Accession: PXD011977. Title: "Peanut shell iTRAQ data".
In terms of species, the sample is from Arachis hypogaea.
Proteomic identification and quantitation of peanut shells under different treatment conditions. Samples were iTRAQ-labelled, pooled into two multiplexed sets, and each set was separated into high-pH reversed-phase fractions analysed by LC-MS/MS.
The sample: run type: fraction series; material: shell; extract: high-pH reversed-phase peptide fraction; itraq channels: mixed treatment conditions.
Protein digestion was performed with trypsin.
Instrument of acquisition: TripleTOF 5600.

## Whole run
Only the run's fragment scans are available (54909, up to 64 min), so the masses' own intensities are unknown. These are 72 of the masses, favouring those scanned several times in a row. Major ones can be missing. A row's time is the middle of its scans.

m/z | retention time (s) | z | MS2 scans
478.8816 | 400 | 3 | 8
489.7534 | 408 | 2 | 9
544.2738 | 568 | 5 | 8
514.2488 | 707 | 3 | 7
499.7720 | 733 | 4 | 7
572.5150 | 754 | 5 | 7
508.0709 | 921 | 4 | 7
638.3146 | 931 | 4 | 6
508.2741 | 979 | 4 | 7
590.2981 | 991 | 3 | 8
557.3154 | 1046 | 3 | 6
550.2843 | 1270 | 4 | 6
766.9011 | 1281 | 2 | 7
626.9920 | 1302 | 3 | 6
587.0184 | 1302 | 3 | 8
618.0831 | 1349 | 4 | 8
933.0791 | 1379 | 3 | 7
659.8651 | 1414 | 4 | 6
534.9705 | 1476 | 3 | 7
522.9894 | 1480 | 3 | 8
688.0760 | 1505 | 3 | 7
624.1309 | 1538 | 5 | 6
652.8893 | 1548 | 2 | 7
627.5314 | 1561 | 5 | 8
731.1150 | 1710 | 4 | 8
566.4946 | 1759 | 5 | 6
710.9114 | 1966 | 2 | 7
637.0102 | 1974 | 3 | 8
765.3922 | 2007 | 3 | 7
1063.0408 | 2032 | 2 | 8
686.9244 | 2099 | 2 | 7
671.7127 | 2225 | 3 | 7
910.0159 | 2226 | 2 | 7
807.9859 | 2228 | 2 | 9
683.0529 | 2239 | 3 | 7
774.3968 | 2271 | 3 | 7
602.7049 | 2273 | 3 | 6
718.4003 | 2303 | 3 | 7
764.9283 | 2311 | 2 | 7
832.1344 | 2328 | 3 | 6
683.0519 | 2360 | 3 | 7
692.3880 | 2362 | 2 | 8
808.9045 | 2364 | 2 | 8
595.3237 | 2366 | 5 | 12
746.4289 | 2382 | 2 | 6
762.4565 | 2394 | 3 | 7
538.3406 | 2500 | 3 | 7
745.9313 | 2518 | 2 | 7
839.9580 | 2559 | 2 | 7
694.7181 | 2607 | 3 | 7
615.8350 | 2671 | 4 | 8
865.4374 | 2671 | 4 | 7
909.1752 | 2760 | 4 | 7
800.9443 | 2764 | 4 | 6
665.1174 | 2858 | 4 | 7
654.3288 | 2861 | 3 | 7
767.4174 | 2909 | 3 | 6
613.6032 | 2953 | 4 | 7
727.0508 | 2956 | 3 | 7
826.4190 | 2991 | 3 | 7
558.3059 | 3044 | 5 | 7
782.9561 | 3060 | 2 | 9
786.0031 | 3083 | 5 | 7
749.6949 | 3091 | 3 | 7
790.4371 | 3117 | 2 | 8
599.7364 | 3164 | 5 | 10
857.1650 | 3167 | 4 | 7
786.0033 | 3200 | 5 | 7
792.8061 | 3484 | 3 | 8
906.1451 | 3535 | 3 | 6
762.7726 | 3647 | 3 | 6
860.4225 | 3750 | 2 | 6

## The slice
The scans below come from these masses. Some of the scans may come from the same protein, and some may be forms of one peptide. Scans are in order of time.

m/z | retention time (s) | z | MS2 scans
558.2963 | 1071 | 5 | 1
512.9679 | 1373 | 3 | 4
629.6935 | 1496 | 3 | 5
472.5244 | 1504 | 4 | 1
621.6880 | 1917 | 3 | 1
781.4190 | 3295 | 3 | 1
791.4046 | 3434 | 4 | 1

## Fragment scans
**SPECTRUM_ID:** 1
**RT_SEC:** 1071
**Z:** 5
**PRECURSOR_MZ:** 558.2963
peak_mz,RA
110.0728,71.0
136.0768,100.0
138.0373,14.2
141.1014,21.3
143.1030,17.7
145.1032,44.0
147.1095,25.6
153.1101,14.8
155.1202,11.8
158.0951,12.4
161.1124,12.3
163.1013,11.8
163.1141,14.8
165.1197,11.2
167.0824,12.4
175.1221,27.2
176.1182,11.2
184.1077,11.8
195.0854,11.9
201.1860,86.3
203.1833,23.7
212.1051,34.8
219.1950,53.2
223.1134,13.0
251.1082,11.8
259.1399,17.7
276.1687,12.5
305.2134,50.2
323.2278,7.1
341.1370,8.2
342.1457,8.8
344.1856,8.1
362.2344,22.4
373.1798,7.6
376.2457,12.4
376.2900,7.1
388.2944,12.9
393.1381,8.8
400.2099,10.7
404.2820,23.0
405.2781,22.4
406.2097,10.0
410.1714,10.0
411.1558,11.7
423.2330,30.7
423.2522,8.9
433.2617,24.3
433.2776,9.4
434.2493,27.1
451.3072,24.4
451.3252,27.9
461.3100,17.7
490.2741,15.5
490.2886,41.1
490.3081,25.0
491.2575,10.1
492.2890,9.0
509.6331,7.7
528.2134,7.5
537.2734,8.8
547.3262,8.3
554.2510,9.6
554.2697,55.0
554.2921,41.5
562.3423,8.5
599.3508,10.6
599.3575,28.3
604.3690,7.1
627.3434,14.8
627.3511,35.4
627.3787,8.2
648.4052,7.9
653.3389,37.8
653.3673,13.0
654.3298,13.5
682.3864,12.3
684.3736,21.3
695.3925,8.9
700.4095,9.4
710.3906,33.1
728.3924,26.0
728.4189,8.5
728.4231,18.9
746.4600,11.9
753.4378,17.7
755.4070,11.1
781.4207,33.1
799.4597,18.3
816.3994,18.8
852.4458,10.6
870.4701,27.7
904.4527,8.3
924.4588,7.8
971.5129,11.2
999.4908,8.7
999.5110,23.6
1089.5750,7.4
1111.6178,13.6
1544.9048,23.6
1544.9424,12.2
Best candidate: [iTRAQ8plex]-GAGHTAAELK[iTRAQ8plex]PNESYVMFTR
Conf.: secure
Lower-ranked matches: none
Protein: Serine carboxypeptidase-like (Ahy_A02g007117, A0A445EBW9)
Peak assignments: 136.0768 Y immonium; 110.0728 H immonium; 554.2697 y4; 305.2134 cleaved tag; 490.2886 b3; 653.3389 y5; 627.3511 b4; 781.4207 b6-H2O; 710.3906 b5-H2O; 423.2330 y3; 870.4701 b7; 175.1221 y1; 728.3924 b5; 1544.9048 b10; 999.5110 b8; 405.2781 a2; 362.2344 b1; 816.3994 y6; 259.1399 y2-NH3; 276.1687 y2; 158.0951 y1-NH3; 971.5129 a8; 599.3508 a4; 491.2575 b8-H2O^2; 406.2097 y3-NH3; 433.2776 b2

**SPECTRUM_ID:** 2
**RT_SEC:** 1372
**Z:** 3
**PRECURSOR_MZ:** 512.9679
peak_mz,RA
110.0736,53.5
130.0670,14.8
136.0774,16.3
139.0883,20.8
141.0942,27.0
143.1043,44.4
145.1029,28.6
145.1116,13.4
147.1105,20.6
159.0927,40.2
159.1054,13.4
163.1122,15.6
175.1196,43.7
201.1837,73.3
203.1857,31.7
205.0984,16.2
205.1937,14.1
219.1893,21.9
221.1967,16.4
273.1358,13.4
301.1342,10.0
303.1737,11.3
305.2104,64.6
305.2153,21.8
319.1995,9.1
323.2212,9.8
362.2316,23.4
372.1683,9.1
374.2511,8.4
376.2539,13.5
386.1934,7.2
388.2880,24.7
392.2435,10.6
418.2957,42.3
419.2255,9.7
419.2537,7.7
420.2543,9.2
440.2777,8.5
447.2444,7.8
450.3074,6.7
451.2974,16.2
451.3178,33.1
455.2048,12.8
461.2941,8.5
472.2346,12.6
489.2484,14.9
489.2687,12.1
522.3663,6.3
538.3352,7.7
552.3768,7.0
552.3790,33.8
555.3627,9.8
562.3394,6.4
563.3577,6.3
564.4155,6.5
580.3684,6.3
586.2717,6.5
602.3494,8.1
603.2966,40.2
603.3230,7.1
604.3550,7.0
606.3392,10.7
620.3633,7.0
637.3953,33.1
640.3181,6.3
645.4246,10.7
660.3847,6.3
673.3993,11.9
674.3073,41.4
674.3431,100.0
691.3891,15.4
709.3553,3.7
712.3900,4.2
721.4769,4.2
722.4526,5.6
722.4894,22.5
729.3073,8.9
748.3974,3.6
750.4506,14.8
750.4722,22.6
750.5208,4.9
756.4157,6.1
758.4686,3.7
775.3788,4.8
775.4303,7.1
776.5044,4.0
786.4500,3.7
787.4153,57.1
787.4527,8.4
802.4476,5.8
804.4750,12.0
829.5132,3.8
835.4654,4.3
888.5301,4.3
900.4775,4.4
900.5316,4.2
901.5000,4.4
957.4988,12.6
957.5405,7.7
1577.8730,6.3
Best candidate: K[iTRAQ8plex]FGLLANWQR
Conf.: probable
Lower-ranked matches: none
Protein: UBC core domain-containing protein (Ahy_A02g005656, A0A445E7J6)
Peak assignments: 674.3431 y5; 305.2104 cleaved tag; 787.4153 y6; 175.1196 y1; 159.0927 W immonium; 603.2966 y4; 552.3790 a2; 637.3953 b3; 750.4722 b4; 489.2484 y3; 472.2346 y3-NH3; 303.1737 y2; 319.1995 b3^2; 957.5405 y8; 620.3633 b3-NH3; 586.2717 y4-NH3; 563.3577 b2-NH3; 580.3684 b2

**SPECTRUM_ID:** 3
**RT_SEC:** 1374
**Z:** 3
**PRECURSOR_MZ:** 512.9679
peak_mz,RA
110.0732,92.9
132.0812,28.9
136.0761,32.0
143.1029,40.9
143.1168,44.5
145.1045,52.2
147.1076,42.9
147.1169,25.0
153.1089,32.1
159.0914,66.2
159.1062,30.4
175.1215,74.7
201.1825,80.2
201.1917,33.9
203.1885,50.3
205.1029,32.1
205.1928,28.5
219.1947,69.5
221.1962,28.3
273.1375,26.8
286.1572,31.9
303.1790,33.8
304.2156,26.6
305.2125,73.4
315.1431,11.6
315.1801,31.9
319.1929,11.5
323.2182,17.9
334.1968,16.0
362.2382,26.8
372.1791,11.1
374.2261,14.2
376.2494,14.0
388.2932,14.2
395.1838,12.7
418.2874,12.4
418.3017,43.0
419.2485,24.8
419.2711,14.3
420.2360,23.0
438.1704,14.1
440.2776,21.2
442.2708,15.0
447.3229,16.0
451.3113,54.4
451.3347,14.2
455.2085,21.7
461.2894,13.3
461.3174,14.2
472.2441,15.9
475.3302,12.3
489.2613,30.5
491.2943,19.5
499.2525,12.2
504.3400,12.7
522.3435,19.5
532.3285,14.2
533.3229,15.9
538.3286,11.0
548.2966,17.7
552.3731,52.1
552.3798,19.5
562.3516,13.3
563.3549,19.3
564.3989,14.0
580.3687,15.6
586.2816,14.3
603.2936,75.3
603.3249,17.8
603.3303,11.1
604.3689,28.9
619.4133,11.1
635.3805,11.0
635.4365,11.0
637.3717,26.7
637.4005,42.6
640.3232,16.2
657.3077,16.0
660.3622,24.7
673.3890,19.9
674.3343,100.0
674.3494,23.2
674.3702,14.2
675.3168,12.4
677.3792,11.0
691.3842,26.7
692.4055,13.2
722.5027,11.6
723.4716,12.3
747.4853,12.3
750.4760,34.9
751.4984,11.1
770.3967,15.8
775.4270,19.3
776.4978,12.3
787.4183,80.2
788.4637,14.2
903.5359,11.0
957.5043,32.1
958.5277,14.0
Same precursor as scan 2 and at about the same time. Shared peaks include that scan's b2, b3, b4, y1, y2, y4, y5 and y6.
Best candidate: K[iTRAQ8plex]FGLLANWQR
Conf.: probable
Lower-ranked matches: none
Protein: UBC core domain-containing protein (Ahy_A02g005656, A0A445E7J6)
Peak assignments: 674.3343 y5; 787.4183 y6; 603.2936 y4; 175.1215 y1; 305.2125 cleaved tag; 159.0914 W immonium; 637.4005 b3; 750.4760 b4; 303.1790 y2; 489.2613 y3; 673.3890 b9-NH3^2; 552.3798 a2; 563.3549 b2-NH3; 657.3077 y5-NH3; 770.3967 y6-NH3; 580.3687 b2; 586.2816 y4-NH3

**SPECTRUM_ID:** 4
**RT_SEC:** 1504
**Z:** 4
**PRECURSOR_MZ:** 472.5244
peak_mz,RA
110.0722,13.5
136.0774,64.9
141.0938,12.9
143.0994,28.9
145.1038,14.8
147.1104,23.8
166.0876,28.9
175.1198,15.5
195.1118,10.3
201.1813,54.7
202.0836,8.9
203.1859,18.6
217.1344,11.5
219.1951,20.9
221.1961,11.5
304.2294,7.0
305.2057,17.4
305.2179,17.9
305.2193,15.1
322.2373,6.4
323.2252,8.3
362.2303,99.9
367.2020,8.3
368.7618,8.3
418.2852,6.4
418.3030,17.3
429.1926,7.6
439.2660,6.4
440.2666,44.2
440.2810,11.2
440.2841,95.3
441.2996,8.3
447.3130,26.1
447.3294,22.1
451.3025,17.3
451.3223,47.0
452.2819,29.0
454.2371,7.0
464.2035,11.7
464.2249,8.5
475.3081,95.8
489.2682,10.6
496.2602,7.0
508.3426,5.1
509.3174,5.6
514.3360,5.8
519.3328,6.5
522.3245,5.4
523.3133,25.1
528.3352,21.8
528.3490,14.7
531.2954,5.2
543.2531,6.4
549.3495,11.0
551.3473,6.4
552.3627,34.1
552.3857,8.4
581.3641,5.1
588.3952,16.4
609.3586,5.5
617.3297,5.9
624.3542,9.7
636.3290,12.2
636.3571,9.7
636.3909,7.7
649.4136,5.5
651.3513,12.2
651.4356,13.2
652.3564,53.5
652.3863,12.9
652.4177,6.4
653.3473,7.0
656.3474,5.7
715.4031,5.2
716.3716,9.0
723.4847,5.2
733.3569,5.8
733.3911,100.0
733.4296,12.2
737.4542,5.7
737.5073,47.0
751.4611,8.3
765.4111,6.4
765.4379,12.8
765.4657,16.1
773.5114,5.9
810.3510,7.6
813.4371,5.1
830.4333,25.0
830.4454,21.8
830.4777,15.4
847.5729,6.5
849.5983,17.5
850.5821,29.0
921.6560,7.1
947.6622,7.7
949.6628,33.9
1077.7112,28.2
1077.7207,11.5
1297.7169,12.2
Best candidate: [iTRAQ8plex]-K[iTRAQ8plex]LVQPPEGTYF
Conf.: probable
Lower-ranked matches: none
Protein: UBC core domain-containing protein (Ahy_A02g005656, A0A445E7J6)
Peak assignments: 136.0774 Y immonium; 737.5073 b1; 949.6628 b3; 850.5821 b2; 166.0876 y1; 1077.7207 b4; 810.3510 y7; 921.6560 a3

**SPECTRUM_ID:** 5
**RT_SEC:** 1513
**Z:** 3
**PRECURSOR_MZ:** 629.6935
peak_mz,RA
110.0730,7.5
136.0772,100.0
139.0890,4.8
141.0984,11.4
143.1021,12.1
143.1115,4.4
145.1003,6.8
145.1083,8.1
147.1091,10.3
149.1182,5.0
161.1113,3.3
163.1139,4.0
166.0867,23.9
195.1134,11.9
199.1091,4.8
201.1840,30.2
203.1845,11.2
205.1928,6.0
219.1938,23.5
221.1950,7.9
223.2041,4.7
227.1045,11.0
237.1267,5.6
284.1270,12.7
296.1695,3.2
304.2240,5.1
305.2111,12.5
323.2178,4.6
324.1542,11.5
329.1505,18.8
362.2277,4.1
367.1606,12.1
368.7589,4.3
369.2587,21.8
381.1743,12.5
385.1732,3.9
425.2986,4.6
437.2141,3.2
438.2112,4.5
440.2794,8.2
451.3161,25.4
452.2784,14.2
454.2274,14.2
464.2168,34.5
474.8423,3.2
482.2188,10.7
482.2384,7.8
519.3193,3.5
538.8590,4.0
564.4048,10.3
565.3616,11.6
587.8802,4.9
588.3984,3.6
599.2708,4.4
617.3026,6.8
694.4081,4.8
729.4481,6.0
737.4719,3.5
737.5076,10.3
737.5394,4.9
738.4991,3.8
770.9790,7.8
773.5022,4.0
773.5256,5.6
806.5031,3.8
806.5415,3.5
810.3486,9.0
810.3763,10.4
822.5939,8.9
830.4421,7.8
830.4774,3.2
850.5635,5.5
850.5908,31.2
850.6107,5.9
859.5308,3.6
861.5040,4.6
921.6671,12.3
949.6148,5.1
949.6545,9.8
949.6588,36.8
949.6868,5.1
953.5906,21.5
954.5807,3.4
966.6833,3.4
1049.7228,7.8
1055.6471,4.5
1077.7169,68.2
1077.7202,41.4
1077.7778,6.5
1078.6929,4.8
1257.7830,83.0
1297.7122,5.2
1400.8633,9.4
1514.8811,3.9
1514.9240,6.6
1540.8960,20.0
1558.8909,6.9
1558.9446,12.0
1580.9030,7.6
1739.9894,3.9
The same neutral mass as scan 4, in a different charge state and at about the same time. Recurring here: scan 4's b1, b2, b3, b4 and y1.
Best candidate: [iTRAQ8plex]-K[iTRAQ8plex]LVQPPEGTYF
Conf.: secure
Lower-ranked matches: none
Protein: UBC core domain-containing protein (Ahy_A02g005656, A0A445E7J6)
Peak assignments: 136.0772 Y immonium; 1077.7202 b4; 949.6588 b3; 850.5908 b2; 166.0867 y1; 369.2587 b1^2; 329.1505 y2; 305.2111 cleaved tag; 381.1743 internal-PPEG; 921.6671 a3; 1558.9446 b9; 324.1542 internal-PPE; 810.3763 y7; 737.5076 b1; 1400.8633 b7; 822.5939 a2; 770.9790 b9-H2O^2; 1049.7228 a4; 729.4481 b8^2; 861.5040 b10^2; 385.1732 internal-PEGT

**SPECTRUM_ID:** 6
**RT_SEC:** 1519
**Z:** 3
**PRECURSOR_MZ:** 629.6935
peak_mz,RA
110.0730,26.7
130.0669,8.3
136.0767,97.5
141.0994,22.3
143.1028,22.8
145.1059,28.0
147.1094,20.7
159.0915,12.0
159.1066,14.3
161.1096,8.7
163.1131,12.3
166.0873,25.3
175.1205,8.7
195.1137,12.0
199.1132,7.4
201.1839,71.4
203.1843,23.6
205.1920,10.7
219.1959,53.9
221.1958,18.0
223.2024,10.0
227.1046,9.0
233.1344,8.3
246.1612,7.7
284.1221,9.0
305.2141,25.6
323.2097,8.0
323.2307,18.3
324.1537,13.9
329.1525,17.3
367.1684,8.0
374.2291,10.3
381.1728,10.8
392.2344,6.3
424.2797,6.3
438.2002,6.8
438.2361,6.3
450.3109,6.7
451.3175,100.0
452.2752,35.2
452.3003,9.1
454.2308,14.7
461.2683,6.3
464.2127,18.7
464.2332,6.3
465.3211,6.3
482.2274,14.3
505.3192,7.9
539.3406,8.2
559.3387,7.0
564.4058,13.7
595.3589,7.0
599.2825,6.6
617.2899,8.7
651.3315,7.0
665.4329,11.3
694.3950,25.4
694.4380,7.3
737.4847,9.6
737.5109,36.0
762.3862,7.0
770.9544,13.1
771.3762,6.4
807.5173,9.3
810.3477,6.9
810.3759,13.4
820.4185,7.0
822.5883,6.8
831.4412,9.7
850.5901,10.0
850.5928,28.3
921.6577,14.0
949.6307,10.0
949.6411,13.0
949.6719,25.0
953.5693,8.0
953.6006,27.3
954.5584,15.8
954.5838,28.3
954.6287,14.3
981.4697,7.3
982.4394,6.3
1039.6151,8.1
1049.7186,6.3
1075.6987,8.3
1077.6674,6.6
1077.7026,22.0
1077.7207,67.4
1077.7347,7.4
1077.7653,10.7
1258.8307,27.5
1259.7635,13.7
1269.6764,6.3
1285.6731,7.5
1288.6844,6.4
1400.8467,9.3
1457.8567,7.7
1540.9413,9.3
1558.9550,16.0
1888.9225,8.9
The same precursor as scan 5 and at about the same time. Recurring here: that scan's b2, b3, b4, b7, b9, y1, y2 and y7.
Best candidate: [iTRAQ8plex]-K[iTRAQ8plex]LVQPPEGTYF
Conf.: secure
Lower-ranked matches: none
Protein: UBC core domain-containing protein (Ahy_A02g005656, A0A445E7J6)
Peak assignments: 136.0767 Y immonium; 1077.7207 b4; 737.5109 b1; 850.5928 b2; 305.2141 cleaved tag; 166.0873 y1; 949.6719 b3; 329.1525 y2; 1558.9550 b9; 482.2274 internal-PPEGT; 921.6577 a3; 810.3759 y7; 770.9544 b9-H2O^2; 1540.9413 b9-H2O; 1400.8467 b7; 822.5883 a2

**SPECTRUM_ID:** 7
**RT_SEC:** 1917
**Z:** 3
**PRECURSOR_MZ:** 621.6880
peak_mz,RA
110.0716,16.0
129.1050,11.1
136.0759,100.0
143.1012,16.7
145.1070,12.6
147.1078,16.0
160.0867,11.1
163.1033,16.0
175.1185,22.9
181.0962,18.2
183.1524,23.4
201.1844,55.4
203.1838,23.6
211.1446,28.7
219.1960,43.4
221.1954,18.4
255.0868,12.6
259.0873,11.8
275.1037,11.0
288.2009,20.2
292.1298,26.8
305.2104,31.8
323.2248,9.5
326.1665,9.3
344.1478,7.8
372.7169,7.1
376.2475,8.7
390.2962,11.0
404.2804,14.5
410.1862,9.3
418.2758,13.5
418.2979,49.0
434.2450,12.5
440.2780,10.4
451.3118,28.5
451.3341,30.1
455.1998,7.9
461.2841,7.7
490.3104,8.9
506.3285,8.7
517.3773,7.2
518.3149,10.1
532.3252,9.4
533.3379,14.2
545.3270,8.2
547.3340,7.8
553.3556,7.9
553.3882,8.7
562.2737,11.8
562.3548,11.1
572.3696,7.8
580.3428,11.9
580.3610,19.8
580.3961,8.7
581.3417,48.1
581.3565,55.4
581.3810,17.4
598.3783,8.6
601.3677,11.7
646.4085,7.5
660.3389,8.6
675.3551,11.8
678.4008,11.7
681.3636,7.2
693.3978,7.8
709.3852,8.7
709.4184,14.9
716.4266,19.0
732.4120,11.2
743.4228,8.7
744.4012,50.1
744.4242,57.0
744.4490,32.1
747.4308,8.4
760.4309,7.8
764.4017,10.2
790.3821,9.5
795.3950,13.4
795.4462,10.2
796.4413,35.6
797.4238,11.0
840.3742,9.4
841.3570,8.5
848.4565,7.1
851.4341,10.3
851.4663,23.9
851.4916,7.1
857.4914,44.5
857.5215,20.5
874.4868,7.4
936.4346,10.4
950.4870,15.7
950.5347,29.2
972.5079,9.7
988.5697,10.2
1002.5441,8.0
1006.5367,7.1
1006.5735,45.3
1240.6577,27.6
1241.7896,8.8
Best candidate: [iTRAQ8plex]-IYYLPLSEEK[iTRAQ8plex]
Conf.: secure
Lower-ranked matches: none
Protein: SAP domain-containing protein (Ahy_B03g063458, A0A444ZXE2)
Peak assignments: 136.0759 Y immonium; 744.4242 b3; 581.3565 b2; 418.2979 b1; 1006.5735 y6; 796.4413 y4; 305.2104 cleaved tag; 451.3118 y1; 857.5215 b4; 580.3610 y2; 716.4266 a3; 562.3548 y2-H2O; 390.2962 a1; 988.5697 y6-H2O; 553.3556 a2

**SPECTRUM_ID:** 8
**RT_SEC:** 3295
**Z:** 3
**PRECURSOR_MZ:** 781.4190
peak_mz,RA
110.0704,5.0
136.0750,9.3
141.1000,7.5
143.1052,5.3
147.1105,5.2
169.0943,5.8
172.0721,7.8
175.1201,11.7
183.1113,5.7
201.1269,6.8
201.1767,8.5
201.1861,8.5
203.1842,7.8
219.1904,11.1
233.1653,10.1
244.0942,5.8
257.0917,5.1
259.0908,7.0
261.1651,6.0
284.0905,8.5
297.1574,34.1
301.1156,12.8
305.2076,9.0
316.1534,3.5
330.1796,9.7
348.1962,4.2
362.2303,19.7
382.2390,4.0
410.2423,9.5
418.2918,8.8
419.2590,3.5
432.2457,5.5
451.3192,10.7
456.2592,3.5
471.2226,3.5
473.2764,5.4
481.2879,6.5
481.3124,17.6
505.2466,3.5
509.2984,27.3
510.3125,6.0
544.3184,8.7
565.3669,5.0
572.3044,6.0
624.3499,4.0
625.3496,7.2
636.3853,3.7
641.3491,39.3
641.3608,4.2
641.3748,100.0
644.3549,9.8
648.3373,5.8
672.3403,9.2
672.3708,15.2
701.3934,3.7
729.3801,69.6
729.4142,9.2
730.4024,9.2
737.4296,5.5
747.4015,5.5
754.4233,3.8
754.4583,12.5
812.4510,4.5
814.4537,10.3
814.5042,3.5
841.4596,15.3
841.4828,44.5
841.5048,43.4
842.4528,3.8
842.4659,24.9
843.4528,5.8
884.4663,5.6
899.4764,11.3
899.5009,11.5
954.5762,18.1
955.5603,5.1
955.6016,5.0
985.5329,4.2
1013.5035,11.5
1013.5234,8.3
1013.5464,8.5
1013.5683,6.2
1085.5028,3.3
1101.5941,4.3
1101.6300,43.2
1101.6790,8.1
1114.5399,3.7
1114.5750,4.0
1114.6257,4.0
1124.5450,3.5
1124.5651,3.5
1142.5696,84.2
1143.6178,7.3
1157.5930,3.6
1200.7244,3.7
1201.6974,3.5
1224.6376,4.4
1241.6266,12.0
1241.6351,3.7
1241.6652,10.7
Best candidate: [iTRAQ8plex]-GFYGIGNEVFLSLPAQLGR
Conf.: secure
Lower-ranked matches: none
Protein: L-lactate dehydrogenase (Ahy_A01g002839, A0A445ERK3)
Peak assignments: 641.3748 y6; 1142.5696 b8; 729.3801 b4; 841.4828 y8; 1101.6300 y10; 509.2984 b2; 842.4659 b5; 362.2303 b1; 954.5762 y9; 481.3124 a2; 672.3708 b3; 301.1156 internal-GNE; 754.4583 y7; 175.1201 y1; 899.5009 b6; 136.0750 Y immonium; 544.3184 y5; 1013.5464 b7; 172.0721 internal-GN; 737.4296 y7-NH3; 473.2764 y4; 1224.6376 b9-NH3; 985.5329 a7; 624.3499 y6-NH3; 1114.5750 a8; 1200.7244 y11; 701.3934 a4; 1241.6351 b9; 1124.5651 b8-H2O; 456.2592 y4-NH3

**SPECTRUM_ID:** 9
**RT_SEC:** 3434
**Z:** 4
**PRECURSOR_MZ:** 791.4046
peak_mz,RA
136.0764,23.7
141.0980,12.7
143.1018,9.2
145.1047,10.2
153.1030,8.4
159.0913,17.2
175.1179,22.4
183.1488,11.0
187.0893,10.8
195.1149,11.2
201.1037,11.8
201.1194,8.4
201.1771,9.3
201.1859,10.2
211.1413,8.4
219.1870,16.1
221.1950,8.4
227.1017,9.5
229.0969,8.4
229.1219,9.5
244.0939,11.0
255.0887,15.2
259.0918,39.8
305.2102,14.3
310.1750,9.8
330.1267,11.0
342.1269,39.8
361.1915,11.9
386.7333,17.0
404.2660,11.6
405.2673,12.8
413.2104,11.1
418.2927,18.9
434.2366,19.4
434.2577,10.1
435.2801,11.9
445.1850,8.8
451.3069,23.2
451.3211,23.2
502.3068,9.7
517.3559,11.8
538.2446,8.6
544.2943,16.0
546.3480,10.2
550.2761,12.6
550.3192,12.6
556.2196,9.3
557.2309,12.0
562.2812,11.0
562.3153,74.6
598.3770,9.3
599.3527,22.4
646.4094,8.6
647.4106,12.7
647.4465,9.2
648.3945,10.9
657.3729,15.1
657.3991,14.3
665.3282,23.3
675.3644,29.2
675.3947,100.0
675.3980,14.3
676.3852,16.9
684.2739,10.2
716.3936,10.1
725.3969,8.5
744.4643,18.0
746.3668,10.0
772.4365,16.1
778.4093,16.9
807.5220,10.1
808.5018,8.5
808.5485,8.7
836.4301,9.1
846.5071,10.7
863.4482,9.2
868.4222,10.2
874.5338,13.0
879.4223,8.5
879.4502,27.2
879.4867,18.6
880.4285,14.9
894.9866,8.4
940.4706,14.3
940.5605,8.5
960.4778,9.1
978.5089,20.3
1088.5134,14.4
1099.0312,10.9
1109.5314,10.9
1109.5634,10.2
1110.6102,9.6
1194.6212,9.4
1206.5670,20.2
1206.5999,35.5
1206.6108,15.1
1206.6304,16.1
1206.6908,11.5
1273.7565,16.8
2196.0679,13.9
Best candidate: [iTRAQ8plex]-EQLPPPPPLPEDVDQPMVTLDDLFR
Conf.: secure
Lower-ranked matches: none
Protein: SAP domain-containing protein (Ahy_B03g063458, A0A444ZXE2)
Peak assignments: 562.3153 b2; 342.1269 internal-PED; 879.4502 y7; 665.3282 y5; 175.1179 y1; 599.3527 internal-PPPPPL; 978.5089 y8; 778.4093 y6; 1273.7565 b9; 772.4365 b4; 544.2943 b2-H2O; 1206.6108 y10; 305.2102 cleaved tag; 657.3991 b3-H2O; 675.3980 b3; 647.4106 a3; 435.2801 y3; 330.1267 internal-DVD; 1099.0312 y19^2; 1109.5634 y9; 434.2577 b1

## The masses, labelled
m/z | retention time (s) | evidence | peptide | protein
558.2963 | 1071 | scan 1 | [iTRAQ8plex]-GAGHTAAELK[iTRAQ8plex]PNESYVMFTR | Serine carboxypeptidase-like (A0A445EBW9)
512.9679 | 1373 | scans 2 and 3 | K[iTRAQ8plex]FGLLANWQR | UBC core domain-containing protein (A0A445E7J6)
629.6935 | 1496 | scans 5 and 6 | [iTRAQ8plex]-K[iTRAQ8plex]LVQPPEGTYF | UBC core domain-containing protein (A0A445E7J6)
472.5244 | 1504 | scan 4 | [iTRAQ8plex]-K[iTRAQ8plex]LVQPPEGTYF | UBC core domain-containing protein (A0A445E7J6)
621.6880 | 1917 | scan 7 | [iTRAQ8plex]-IYYLPLSEEK[iTRAQ8plex] | SAP domain-containing protein (A0A444ZXE2)
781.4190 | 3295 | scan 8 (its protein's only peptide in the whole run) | [iTRAQ8plex]-GFYGIGNEVFLSLPAQLGR | L-lactate dehydrogenase (A0A445ERK3) (rests on one peptide)
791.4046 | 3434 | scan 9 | [iTRAQ8plex]-EQLPPPPPLPEDVDQPMVTLDDLFR | SAP domain-containing protein (A0A444ZXE2)

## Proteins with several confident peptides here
- Scans 2, 3, 4, 5 and 6: 2 peptides of UBC core domain-containing protein (Ahy_A02g005656, A0A445E7J6). These scans cover residues 105-114 and 136-146 of its 146 residues.
- Scans 7 and 9: 2 peptides of SAP domain-containing protein (Ahy_B03g063458, A0A444ZXE2). These scans cover residues 666-690 and 698-707 of its 721 residues.